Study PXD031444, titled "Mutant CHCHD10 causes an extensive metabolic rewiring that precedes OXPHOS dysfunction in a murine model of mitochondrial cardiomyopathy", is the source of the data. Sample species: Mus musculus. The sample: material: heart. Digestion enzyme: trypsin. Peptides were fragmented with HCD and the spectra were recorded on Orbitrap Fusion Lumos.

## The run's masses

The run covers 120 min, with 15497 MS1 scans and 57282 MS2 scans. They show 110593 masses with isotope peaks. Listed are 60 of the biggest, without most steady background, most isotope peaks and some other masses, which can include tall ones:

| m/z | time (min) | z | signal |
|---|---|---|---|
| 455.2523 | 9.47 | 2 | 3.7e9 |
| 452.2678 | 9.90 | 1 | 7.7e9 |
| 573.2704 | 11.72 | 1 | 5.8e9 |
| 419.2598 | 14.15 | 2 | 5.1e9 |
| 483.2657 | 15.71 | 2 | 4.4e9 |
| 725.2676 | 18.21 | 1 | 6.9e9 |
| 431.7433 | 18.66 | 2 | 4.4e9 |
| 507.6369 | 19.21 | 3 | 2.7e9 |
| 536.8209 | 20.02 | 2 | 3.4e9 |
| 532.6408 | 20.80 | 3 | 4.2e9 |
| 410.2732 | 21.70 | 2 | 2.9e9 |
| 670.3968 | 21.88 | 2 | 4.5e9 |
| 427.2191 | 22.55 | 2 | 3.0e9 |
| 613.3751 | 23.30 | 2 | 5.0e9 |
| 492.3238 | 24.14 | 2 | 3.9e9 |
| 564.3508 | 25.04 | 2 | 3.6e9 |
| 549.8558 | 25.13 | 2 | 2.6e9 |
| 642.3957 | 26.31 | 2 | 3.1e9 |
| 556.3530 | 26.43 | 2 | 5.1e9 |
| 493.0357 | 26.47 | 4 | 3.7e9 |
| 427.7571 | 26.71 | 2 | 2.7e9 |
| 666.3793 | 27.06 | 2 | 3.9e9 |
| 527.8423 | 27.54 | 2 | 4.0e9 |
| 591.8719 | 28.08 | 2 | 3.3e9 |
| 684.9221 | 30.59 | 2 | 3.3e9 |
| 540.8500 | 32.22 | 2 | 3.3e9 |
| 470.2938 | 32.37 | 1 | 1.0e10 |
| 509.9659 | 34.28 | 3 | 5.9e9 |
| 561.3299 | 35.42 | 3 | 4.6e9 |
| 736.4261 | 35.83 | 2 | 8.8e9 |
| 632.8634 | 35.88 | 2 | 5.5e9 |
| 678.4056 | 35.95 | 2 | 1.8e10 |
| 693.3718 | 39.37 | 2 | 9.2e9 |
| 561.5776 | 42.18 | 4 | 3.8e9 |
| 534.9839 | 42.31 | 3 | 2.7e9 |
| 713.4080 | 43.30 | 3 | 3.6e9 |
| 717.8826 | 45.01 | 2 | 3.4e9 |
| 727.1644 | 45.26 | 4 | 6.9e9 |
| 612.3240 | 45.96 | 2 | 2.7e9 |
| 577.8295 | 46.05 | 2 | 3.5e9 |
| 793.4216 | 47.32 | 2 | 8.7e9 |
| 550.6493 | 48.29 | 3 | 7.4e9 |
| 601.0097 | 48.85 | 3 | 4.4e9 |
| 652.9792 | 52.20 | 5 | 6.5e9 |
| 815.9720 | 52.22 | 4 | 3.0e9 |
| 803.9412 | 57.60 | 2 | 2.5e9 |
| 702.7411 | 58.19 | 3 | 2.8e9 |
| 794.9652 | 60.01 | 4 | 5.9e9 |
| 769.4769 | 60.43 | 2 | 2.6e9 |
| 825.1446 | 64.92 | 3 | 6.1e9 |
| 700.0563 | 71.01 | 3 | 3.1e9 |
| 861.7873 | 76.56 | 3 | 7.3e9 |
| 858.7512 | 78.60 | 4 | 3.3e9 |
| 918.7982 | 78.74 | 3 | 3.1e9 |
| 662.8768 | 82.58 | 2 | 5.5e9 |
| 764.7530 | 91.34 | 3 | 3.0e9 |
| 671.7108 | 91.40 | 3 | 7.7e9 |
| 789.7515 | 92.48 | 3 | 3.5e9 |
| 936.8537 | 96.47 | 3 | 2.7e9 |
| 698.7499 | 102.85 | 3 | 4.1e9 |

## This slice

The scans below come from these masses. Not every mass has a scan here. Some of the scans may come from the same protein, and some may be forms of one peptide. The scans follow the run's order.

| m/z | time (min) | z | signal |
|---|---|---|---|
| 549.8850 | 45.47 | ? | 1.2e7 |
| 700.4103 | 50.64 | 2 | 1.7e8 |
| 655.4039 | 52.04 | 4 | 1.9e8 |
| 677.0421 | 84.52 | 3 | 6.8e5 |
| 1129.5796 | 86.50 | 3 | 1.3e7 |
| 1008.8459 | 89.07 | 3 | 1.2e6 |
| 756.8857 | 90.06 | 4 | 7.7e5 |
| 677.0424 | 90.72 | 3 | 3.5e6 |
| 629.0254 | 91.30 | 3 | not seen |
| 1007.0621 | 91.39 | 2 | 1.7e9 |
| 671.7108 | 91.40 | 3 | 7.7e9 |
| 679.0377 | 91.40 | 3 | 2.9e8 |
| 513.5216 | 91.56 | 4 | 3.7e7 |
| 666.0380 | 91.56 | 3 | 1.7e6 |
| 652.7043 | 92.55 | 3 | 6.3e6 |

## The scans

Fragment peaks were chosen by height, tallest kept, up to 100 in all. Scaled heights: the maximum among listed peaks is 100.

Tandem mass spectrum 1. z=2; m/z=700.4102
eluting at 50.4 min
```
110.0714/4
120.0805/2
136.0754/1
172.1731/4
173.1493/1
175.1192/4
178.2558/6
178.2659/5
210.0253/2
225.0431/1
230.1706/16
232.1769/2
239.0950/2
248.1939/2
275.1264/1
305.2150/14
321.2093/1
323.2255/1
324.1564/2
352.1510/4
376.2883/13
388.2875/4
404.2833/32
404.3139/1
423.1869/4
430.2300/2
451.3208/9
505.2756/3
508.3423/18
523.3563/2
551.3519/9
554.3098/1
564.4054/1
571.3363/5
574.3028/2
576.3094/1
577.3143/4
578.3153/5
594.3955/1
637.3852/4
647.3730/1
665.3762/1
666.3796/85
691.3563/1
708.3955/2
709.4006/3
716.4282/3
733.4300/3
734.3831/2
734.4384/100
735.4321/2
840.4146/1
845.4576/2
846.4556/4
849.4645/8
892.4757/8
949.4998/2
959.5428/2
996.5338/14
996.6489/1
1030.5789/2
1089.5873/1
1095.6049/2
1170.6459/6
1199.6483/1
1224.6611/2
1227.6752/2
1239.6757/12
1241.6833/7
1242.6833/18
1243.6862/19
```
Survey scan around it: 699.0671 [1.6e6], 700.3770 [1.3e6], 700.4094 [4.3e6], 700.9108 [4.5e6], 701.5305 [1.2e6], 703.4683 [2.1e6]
Assigned peaks:
- y1 +K(tmtpro), 451.3208
- y2 +G, 508.3423
- y3 +E, 637.3852
- y4 +P, 734.4384
- y5 +D, 849.4645
- y6 +F, 996.5338
- b1 +(tmtpro)-V, 404.2833
- b2 +F, 551.3519
- b3 +D, 666.3796
- b5 +PE, 892.4757
- b6 +G, 949.4998
- y4-H2O, 716.4282
- a1, 376.2883
- a2, 523.3563
- F immonium, 120.0805
- whole tag, 305.2150
Possible sequences:
1. (tmtpro)-VFDPEGK(tmtpro) | 99%

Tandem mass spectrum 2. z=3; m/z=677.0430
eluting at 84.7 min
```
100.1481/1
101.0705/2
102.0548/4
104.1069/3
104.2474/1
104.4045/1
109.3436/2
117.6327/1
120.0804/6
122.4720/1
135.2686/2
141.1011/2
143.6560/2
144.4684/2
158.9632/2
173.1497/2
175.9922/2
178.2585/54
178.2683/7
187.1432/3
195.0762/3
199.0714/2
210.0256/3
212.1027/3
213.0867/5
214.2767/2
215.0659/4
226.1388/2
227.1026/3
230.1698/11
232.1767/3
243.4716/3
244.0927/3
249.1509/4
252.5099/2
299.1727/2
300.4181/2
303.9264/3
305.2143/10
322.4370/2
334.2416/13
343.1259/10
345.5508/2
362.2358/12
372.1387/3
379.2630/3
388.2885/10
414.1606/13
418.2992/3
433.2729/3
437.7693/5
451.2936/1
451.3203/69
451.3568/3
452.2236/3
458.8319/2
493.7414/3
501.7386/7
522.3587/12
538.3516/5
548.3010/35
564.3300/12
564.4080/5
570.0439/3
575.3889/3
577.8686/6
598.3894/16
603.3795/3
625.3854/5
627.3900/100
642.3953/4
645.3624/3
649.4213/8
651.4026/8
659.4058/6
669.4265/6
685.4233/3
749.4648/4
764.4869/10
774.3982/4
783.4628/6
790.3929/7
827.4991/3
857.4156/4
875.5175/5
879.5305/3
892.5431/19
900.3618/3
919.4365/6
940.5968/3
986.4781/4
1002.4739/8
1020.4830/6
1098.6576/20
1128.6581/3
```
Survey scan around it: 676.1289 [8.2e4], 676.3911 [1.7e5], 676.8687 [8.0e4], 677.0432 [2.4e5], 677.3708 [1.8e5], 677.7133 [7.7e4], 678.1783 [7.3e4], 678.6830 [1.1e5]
Assigned peaks:
- y1 +K(tmtpro), 451.3203
- y2 +F, 598.3894
- y3 +A, 669.4265
- y4 +N, 783.4628
- b1 +(tmtpro)-G, 362.2358
- b2 +A, 433.2729
- b3 +D, 548.3010
- b5 +P(ox)E, 790.3929
- b6 +E, 919.4365
- b7 +T, 1020.4830
- y5-NH3, 879.5305
- b7-H2O, 1002.4739
- a1, 334.2416
- LNA internal, 299.1727
- P(ox)EE internal, 372.1387
- E immonium, 102.0548
- F immonium, 120.0804
- whole tag, 305.2143
Possible sequences:
1. (tmtpro)-GADP(ox)EETILNAFK(tmtpro) | 70%
2. something else | 30%

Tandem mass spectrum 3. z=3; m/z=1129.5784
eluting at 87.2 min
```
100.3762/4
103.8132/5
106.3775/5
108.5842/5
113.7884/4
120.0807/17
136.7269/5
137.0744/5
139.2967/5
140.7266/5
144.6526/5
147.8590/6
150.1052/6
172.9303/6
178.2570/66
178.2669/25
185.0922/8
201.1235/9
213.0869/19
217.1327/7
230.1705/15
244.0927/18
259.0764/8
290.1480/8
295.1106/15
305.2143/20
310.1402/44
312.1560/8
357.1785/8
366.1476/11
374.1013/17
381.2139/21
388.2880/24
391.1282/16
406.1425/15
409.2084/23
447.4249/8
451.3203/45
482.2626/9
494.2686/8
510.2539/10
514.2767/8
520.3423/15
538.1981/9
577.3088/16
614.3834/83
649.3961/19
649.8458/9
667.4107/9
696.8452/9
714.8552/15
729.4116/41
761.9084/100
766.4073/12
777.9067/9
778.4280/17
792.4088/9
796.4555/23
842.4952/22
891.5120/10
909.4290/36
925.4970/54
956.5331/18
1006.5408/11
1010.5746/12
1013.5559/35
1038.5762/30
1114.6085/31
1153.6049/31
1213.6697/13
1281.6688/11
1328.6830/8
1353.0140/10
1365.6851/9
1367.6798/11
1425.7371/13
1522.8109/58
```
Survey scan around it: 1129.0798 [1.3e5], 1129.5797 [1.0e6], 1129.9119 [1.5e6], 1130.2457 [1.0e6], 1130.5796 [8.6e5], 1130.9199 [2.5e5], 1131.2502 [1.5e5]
Assigned peaks:
- y1 +K(tmtpro), 451.3203
- y2 +Y, 614.3834
- y3 +D, 729.4116
- y4 +L, 842.4952
- y5 +N, 956.5331
- y6 +G, 1013.5559
- y7 +T, 1114.6085
- y8 +V, 1213.6697
- y11 +PPD, 1522.8109
- y11^2, 761.9084
- b3 +FSK(tmtpro), 667.4107
- b4 +E, 796.4555
- b5 +E, 925.4970
- b6 +I, 1038.5762
- b7 +D, 1153.6049
- b7^2, 577.3088
- b8 +Q, 1281.6688
- b9^2 +M(ox), 714.8552
- b3-H2O, 649.3961
- PD-CO internal, 185.0922
- VT internal, 201.1235
- PD internal, 213.0869
- DQ internal, 244.0927
- FAA internal, 290.1480
- M(ox)F internal, 295.1106
- PPD internal, 310.1402
- PDV internal, 312.1560
- IDQ internal, 357.1785
- M(ox)FA internal, 366.1476
- DQM(ox) internal, 391.1282
- PPDV internal, 409.2084
- PPDVT internal, 510.2539
- SK(tmtpro) internal, 520.3423
- DQM(ox)F internal, 538.1981
- SK(tmtpro)EE internal, 778.4280
- F immonium, 120.0807
- whole tag, 305.2143
Possible sequences:
1. FSK(tmtpro)EEIDQM(ox)FAAFPPDVTGNLDYK(tmtpro) | 99%

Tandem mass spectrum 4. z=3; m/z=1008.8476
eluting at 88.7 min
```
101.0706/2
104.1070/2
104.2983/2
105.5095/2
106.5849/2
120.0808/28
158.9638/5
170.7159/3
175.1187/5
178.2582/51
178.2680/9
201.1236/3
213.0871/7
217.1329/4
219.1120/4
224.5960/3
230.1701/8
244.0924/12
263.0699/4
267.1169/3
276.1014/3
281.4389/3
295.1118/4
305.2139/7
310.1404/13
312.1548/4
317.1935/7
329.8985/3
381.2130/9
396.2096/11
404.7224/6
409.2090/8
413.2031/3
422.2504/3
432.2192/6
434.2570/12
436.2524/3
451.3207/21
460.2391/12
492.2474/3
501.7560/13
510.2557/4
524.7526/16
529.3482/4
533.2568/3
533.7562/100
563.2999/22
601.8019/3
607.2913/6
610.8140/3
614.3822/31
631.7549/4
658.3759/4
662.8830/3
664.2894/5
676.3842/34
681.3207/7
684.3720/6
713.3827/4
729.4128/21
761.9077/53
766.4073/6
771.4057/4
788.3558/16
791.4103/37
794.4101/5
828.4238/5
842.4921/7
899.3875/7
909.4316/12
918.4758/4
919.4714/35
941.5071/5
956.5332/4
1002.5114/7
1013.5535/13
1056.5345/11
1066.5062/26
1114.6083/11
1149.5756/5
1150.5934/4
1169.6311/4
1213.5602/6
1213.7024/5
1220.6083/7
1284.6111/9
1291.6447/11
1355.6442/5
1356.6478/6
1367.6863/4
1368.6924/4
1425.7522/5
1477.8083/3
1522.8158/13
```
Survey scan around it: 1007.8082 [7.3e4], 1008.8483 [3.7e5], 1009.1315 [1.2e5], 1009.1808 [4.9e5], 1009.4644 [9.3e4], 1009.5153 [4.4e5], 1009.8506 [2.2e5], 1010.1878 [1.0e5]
Against scan 3, the neutral mass is about 362.19 Da lighter. Recurring here: that scan's y2, y3, y4, y5, y6, y7, y11 and y11^2. Moved by the same mass: scan 3's b4 to 434.2570 (b1 here), b5 to 563.2999 (b2 here), b6 to 676.3842 (b3 here), b7 to 791.4103 (b4 here), b8 to 919.4714 (b5 here).
Assigned peaks:
- y1 +K(tmtpro), 451.3207
- y2 +Y, 614.3822
- y3 +D, 729.4128
- y4 +L, 842.4921
- y5 +N, 956.5332
- y6 +G, 1013.5535
- y7 +T, 1114.6083
- y10 +PDV, 1425.7522
- y10^2, 713.3827
- y11 +P, 1522.8158
- y11^2, 761.9077
- b1 +(tmtpro)-E, 434.2570
- b2 +E, 563.2999
- b3 +I, 676.3842
- b4 +D, 791.4103
- b5 +Q, 919.4714
- b6 +M(ox), 1066.5062
- b7 +F, 1213.5602
- b8 +A, 1284.6111
- b9 +A, 1355.6442
- b3-H2O, 658.3759
- b6-CH4SO, 1002.5114
- b7-CH4SO, 1149.5756
- b8-CH4SO, 1220.6083
- b9-CH4SO, 1291.6447
- VT internal, 201.1236
- PD internal, 213.0871
- FA internal, 219.1120
- DQ internal, 244.0924
- M(ox)F-CO internal, 267.1169
- QM(ox) internal, 276.1014
- M(ox)F internal, 295.1118
- PPD internal, 310.1404
- PDV internal, 312.1548
- PPDV internal, 409.2090
- PDVT internal, 413.2031
- PPDVT internal, 510.2557
- Q immonium, 101.0706
- F immonium, 120.0808
- whole tag, 305.2139
- b9 isotope, 1356.6478
Possible sequences:
1. (tmtpro)-EEIDQM(ox)FAAFPPDVTGNLDYK(tmtpro) | 99%

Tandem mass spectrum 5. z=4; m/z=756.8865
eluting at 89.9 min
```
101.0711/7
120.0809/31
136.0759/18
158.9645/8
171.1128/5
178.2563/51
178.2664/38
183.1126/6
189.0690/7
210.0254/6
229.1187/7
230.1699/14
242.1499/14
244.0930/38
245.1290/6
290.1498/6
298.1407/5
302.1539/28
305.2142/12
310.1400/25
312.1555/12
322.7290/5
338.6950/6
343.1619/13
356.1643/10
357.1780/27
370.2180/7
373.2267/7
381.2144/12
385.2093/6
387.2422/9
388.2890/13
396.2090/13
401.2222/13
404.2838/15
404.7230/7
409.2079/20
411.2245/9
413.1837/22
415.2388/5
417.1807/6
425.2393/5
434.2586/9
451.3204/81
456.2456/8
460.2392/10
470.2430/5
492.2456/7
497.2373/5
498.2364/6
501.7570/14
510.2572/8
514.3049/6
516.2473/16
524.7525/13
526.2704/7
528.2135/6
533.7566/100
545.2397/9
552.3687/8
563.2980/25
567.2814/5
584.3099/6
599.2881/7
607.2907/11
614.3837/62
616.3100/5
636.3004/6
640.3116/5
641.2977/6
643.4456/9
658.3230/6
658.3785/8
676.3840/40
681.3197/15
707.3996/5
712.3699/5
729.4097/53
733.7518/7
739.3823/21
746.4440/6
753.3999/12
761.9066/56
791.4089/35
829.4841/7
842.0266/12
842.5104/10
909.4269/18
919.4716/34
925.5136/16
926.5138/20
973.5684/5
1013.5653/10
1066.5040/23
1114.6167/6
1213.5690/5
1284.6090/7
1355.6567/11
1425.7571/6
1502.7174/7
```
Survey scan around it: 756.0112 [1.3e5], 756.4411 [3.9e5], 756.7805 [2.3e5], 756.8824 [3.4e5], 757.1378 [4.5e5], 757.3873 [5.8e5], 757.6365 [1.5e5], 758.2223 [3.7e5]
The same neutral mass as scan 4, in a different charge state. Recurring here: that scan's b9, y1, y2, y3, y6, y7, y10 and y11^2.
Assigned peaks:
- y1 +K(tmtpro), 451.3204
- y2 +Y, 614.3837
- y3 +D, 729.4097
- y6 +GNL, 1013.5653
- y7 +T, 1114.6167
- y10 +PDV, 1425.7571
- y11^2 +P, 761.9066
- y19^4, 616.3100
- b1 +(tmtpro)-E, 434.2586
- b2 +E, 563.2980
- b3 +I, 676.3840
- b4 +D, 791.4089
- b5 +Q, 919.4716
- b6 +M(ox), 1066.5040
- b7 +F, 1213.5690
- b8 +A, 1284.6090
- b9 +A, 1355.6567
- b10 +F, 1502.7174
- y11-NH3^2, 753.3999
- b3-H2O, 658.3785
- FAA internal, 290.1498
- PPD internal, 310.1400
- PDV internal, 312.1555
- NLD internal, 343.1619
- IDQ internal, 357.1780
- PPDV internal, 409.2079
- PPDVT internal, 510.2572
- PPDVTG internal, 567.2814
- Q immonium, 101.0711
- F immonium, 120.0809
- Y immonium, 136.0759
- whole tag, 305.2142
Possible sequences:
1. (tmtpro)-EEIDQM(ox)FAAFPPDVTGNLDYK(tmtpro) | 99%

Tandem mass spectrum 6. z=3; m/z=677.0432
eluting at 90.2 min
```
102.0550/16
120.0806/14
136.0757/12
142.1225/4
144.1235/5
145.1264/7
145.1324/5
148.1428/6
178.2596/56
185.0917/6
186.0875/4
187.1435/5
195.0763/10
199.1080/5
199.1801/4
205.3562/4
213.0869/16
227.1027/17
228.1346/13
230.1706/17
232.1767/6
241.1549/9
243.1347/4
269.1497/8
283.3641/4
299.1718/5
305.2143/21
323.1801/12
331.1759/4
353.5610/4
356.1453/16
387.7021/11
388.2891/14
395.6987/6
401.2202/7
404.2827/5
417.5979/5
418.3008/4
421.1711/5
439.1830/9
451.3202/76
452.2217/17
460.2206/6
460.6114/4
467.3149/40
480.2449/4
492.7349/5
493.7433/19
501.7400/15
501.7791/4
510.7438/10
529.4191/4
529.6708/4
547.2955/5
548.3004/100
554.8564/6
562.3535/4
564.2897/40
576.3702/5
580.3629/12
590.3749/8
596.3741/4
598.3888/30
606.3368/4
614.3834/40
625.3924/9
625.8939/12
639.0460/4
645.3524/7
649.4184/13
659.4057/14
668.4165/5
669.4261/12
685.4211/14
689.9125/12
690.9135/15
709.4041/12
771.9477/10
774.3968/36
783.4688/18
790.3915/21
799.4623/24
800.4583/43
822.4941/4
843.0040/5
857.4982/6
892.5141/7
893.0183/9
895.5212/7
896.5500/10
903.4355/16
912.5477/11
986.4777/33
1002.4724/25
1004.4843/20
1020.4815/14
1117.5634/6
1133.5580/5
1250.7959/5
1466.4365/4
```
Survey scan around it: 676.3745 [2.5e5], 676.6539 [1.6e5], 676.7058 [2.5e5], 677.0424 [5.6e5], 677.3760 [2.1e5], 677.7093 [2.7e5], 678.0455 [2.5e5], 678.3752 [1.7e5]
Assigned peaks: none made
Possible sequences: unknown

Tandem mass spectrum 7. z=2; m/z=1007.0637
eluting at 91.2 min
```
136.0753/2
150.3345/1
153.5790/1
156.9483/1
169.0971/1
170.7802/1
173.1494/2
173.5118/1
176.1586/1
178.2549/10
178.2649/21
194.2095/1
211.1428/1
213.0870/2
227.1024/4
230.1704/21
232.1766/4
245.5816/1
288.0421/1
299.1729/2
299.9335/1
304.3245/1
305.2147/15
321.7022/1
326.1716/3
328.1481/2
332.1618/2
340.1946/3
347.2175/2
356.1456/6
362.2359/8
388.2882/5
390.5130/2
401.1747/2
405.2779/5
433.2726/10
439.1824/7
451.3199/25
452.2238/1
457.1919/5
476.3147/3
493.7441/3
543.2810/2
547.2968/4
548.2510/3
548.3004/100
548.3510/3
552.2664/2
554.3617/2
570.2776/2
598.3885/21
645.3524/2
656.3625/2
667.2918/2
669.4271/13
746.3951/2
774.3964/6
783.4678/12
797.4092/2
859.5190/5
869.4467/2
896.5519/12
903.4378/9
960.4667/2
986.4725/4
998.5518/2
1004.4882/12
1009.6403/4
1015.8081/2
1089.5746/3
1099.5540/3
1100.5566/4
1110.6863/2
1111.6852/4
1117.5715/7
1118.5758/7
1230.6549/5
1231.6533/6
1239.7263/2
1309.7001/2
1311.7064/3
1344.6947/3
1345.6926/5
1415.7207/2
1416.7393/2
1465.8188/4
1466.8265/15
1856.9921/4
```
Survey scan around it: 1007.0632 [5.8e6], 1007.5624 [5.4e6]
Assigned peaks:
- y1 +K(tmtpro), 451.3199
- y2 +F, 598.3885
- y3 +A, 669.4271
- y4 +N, 783.4678
- y5 +L, 896.5519
- y6 +I, 1009.6403
- y7 +T, 1110.6863
- y8 +E, 1239.7263
- y10 +PE, 1465.8188
- b1 +(tmtpro)-G, 362.2359
- b2 +A, 433.2726
- b3 +D, 548.3004
- b4 +P, 645.3524
- b5 +E, 774.3964
- b6 +E, 903.4378
- b7 +T, 1004.4882
- b8 +I, 1117.5715
- b9 +L, 1230.6549
- b10 +N, 1344.6947
- b7-H2O, 986.4725
- b8-H2O, 1099.5540
- a2, 405.2779
- a5, 746.3951
- a8, 1089.5746
- precursor-NH3^2, 998.5518
- DP internal, 213.0870
- PE internal, 227.1024
- LNA internal, 299.1729
- PEE internal, 356.1456
- PEET internal, 457.1919
- PEETI internal, 570.2776
- whole tag, 305.2147
- b8 isotope, 1118.5758
- b9 isotope, 1231.6533
- b10 isotope, 1345.6926
Possible sequences:
1. (tmtpro)-GADPEETILNAFK(tmtpro) | 99%

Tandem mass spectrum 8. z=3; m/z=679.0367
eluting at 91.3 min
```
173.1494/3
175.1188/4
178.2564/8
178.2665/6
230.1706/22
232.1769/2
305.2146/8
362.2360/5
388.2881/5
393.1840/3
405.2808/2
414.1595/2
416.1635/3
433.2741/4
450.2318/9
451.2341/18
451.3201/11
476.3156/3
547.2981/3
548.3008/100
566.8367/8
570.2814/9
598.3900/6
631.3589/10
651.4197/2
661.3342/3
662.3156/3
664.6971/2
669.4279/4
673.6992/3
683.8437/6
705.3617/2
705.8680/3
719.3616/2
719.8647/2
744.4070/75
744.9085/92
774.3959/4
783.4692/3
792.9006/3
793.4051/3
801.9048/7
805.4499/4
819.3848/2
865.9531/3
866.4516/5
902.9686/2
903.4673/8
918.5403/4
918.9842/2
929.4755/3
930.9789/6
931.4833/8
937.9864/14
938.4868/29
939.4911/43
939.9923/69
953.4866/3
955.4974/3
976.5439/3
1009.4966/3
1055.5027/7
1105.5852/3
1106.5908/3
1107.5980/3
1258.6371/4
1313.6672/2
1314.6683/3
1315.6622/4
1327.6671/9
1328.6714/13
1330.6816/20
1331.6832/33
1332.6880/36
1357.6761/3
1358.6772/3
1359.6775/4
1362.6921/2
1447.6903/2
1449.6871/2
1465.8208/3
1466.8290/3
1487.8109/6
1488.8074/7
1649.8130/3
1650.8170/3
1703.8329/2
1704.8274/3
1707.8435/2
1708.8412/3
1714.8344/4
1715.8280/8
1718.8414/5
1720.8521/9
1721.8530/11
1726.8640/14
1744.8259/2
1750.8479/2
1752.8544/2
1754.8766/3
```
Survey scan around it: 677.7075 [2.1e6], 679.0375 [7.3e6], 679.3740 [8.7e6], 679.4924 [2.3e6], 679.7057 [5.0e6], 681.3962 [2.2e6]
Assigned peaks: none made
Possible sequences: unassigned

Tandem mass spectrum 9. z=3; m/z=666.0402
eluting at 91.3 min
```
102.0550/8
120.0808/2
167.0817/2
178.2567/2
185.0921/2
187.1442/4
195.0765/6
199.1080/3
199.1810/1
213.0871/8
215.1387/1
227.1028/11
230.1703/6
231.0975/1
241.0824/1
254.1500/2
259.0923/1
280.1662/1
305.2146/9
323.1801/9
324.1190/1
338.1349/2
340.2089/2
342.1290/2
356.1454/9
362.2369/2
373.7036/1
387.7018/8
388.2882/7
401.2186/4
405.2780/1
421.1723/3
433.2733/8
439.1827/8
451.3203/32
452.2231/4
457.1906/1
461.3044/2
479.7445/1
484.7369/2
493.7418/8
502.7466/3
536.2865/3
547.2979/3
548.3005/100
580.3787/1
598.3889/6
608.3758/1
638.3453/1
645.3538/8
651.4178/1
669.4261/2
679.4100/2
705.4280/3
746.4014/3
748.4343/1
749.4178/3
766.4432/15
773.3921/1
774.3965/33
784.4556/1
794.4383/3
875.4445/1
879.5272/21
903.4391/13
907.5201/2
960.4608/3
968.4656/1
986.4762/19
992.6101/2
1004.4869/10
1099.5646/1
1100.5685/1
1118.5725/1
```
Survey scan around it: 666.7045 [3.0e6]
Assigned peaks:
- y1 +K(tmtpro), 451.3203
- y2 +F, 598.3889
- y3 +A, 669.4261
- y4 +N(-nh3), 766.4432
- y5 +L, 879.5272
- y6 +I, 992.6101
- b1 +(tmtpro)-G, 362.2369
- b2 +A, 433.2733
- b3 +D, 548.3005
- b4 +P, 645.3538
- b5 +E, 774.3965
- b6 +E, 903.4391
- b7 +T, 1004.4869
- y2-H2O, 580.3787
- y3-H2O, 651.4178
- y4-H2O, 748.4343
- y4-NH3, 749.4178
- b7-H2O, 986.4762
- b8-H2O, 1099.5646
- a2, 405.2780
- a5, 746.4014
- a6, 875.4445
- DP-CO internal, 185.0921
- TI-CO internal, 187.1442
- PE-CO internal, 199.1080
- DP internal, 213.0871
- TI internal, 215.1387
- PE internal, 227.1028
- ET internal, 231.0975
- EE-H2O internal, 241.0824
- EE internal, 259.0923
- DPE-H2O internal, 324.1190
- PEE-H2O internal, 338.1349
- DPE internal, 342.1290
- PEE internal, 356.1454
- PEET internal, 457.1906
- E immonium, 102.0550
- F immonium, 120.0808
- whole tag, 305.2146
- b8-H2O isotope, 1100.5685
Possible sequences:
1. (tmtpro)-GADPEETILN(-nh3)AFK(tmtpro) | 40%
2. something else | 60%

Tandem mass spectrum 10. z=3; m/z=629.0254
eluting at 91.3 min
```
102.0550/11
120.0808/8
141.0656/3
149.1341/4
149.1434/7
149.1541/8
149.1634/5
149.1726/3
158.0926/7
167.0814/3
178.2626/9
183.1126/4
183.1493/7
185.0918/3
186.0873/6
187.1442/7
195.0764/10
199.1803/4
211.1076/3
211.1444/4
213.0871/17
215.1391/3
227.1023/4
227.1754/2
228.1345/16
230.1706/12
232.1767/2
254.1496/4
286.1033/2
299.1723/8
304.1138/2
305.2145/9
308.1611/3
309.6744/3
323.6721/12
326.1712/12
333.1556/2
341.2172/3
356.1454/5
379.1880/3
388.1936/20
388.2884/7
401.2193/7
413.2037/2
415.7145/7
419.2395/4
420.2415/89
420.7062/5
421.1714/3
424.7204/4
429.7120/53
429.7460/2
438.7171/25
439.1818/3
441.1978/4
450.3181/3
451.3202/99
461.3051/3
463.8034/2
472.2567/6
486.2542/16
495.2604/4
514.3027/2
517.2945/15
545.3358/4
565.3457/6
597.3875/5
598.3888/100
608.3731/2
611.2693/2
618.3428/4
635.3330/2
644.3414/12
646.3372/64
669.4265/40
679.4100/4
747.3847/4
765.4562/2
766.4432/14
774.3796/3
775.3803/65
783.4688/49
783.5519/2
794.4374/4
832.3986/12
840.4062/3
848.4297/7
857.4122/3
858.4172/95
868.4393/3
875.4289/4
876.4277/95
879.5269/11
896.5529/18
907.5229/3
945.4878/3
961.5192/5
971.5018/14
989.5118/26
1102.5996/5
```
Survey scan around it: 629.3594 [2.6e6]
Compared with scan 7, this peptide measures about 128.06 Da lighter. Shared peaks include that scan's y1, y2, y3, y4 and y5. Shifted by that mass: scan 7's b3 to 420.2415 (b1 here), b4 to 517.2945 (b2 here), b5 to 646.3372 (b3 here), b6 to 775.3803 (b4 here), b7 to 876.4277 (b5 here).
Assigned peaks:
- y1 +K(tmtpro), 451.3202
- y2 +F, 598.3888
- y3 +A, 669.4265
- y4 +N, 783.4688
- y5 +L, 896.5529
- b1 +(tmtpro)-D, 420.2415
- b2 +P, 517.2945
- b3 +E, 646.3372
- b4 +E, 775.3803
- b5 +T, 876.4277
- b6 +I, 989.5118
- b7 +L, 1102.5996
- y4-H2O, 765.4562
- y4-NH3, 766.4432
- y5-NH3, 879.5269
- b5-H2O, 858.4172
- b6-H2O, 971.5018
- a3, 618.3428
- a4, 747.3847
- a5, 848.4297
- a6, 961.5192
- NA-CO internal, 158.0926
- NA internal, 186.0873
- TI-CO internal, 187.1442
- IL-CO internal, 199.1803
- TI internal, 215.1391
- PE internal, 227.1023
- IL internal, 227.1754
- LN internal, 228.1345
- LNA internal, 299.1723
- NAF internal, 333.1556
- ILN internal, 341.2172
- PEE internal, 356.1454
- E immonium, 102.0550
- F immonium, 120.0808
- whole tag, 305.2145
Possible sequences:
1. (tmtpro)-DPEETILNAFK(tmtpro) | 99%

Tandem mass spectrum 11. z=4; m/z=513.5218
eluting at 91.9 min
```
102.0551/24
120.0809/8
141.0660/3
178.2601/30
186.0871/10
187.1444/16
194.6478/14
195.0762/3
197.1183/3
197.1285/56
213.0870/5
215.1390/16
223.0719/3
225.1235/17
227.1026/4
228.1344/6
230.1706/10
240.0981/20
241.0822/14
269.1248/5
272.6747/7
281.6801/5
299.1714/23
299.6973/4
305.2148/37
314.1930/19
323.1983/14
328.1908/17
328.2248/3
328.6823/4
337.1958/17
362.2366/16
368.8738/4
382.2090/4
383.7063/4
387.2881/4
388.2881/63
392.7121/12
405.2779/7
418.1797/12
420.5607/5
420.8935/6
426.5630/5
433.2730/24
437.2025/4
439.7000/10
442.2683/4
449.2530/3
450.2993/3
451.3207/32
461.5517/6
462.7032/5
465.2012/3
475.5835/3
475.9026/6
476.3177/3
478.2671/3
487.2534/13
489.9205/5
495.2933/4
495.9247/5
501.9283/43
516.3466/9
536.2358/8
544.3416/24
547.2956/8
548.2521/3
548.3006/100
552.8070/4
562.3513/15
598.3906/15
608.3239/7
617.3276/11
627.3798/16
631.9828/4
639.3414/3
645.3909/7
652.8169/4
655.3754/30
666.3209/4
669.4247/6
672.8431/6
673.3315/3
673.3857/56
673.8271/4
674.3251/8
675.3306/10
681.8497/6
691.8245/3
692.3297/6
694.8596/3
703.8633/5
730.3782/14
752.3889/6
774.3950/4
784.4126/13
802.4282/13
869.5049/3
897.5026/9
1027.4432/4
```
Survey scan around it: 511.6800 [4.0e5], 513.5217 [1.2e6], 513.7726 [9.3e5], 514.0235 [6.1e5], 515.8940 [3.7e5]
Relative to scan 7, the neutral mass is about 37.95 Da heavier. Shared peaks include that scan's b1, b2, b3, b5, y1, y2 and y3.
Assigned peaks:
- y1 +K(tmtpro), 451.3207
- y2 +F, 598.3906
- y2^2, 299.6973
- y3 +A, 669.4247
- y8^2, 639.3414
- y9^2 +E, 703.8633
- y10^2 +P, 752.3889
- b1 +(tmtpro)-G, 362.2366
- b2 +A, 433.2730
- b3 +D, 548.3006
- b5 +PE, 774.3950
- y9-H2O^2, 694.8596
- a2, 405.2779
- E immonium, 102.0551
- F immonium, 120.0809
- whole tag, 305.2148
Possible sequences:
1. (tmtpro)-GADPEETILNAFK(tmtpro) + a calcium ion in place of two protons (+37.947 Da) (site open) | 90%

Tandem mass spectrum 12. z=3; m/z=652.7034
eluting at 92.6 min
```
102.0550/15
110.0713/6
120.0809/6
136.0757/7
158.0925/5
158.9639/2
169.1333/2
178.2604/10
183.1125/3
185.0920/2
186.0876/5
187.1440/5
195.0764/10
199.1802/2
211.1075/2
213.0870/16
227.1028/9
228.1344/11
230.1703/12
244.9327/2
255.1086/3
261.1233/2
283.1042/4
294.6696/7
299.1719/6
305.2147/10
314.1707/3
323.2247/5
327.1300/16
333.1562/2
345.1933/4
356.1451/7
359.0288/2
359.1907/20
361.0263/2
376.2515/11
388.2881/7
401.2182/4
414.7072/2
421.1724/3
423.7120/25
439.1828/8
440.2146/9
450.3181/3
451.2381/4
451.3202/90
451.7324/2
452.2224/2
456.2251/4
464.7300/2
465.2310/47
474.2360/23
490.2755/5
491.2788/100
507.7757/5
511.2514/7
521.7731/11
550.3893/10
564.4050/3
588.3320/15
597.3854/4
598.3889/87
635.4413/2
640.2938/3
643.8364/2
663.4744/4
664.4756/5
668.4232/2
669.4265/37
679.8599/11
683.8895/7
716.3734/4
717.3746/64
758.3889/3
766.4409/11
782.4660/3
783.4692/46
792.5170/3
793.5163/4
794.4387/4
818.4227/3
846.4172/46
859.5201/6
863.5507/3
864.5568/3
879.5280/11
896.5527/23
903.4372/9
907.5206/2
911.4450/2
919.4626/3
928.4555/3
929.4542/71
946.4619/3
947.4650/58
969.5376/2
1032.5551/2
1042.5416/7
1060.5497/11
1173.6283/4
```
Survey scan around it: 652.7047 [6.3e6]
Compared with scan 7, this peptide measures about 57.02 Da lighter. The peaks in common include that scan's y1, y2, y3, y4 and y5. Shifted by that mass: that scan's b2 to 376.2515 (b1 here), b3 to 491.2788 (b2 here), b4 to 588.3320 (b3 here), b5 to 717.3746 (b4 here), b6 to 846.4172 (b5 here).
Assigned peaks:
- y1 +K(tmtpro), 451.3202
- y2 +F, 598.3889
- y3 +A, 669.4265
- y4 +N, 783.4692
- y5 +L, 896.5527
- b1 +(tmtpro)-A, 376.2515
- b2 +D, 491.2788
- b3 +P, 588.3320
- b4 +E, 717.3746
- b5 +E, 846.4172
- b6 +T, 947.4650
- b7 +I, 1060.5497
- b8 +L, 1173.6283
- y4-NH3, 766.4409
- y5-NH3, 879.5280
- b6-H2O, 929.4542
- b7-H2O, 1042.5416
- a5, 818.4227
- a7, 1032.5551
- NA-CO internal, 158.0925
- DP-CO internal, 185.0920
- NA internal, 186.0876
- DP internal, 213.0870
- PE internal, 227.1028
- LN internal, 228.1344
- LNA internal, 299.1719
- NAF internal, 333.1562
- PEE internal, 356.1451
- E immonium, 102.0550
- F immonium, 120.0809
- whole tag, 305.2147
Possible sequences:
1. (tmtpro)-ADPEETILNAFK(tmtpro) | 99%

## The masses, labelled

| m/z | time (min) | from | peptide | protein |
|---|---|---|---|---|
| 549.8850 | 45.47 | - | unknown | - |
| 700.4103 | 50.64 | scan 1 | (tmtpro)-VFDPEGK(tmtpro) | Myl2 |
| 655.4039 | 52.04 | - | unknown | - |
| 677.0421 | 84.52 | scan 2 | (tmtpro)-GADP(ox)EETILNAFK(tmtpro) (uncertain) | Myl2, if the peptide is right |
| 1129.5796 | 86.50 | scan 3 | FSK(tmtpro)EEIDQM(ox)FAAFPPDVTGNLDYK(tmtpro) | Myl2 |
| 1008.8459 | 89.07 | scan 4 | (tmtpro)-EEIDQM(ox)FAAFPPDVTGNLDYK(tmtpro) | Myl2 |
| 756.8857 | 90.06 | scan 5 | (tmtpro)-EEIDQM(ox)FAAFPPDVTGNLDYK(tmtpro) | Myl2 |
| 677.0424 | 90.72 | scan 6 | unknown | - |
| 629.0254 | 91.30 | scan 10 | (tmtpro)-DPEETILNAFK(tmtpro) | Myl2 |
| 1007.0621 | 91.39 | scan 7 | (tmtpro)-GADPEETILNAFK(tmtpro) | Myl2 |
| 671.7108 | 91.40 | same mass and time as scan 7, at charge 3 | (tmtpro)-GADPEETILNAFK(tmtpro) | Myl2 |
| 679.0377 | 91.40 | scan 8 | unknown | - |
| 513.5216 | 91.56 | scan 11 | (tmtpro)-GADPEETILNAFK(tmtpro) + a calcium ion in place of two protons (+37.947 Da) (site open) | Myl2 |
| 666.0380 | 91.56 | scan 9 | (tmtpro)-GADPEETILN(-nh3)AFK(tmtpro) (only a guess) | Myl2, if the peptide is right |
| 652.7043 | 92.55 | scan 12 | (tmtpro)-ADPEETILNAFK(tmtpro) | Myl2 |

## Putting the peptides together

- Scans 1, 3, 4, 5, 7, 10, 11 and 12: 6 peptides of Myosin regulatory light chain 2, ventricular/cardiac muscle isoform (Myl2, P51667). These scans cover residues 92-111 and 130-153 of its 166 residues. Scans 2 and 9 may belong here too.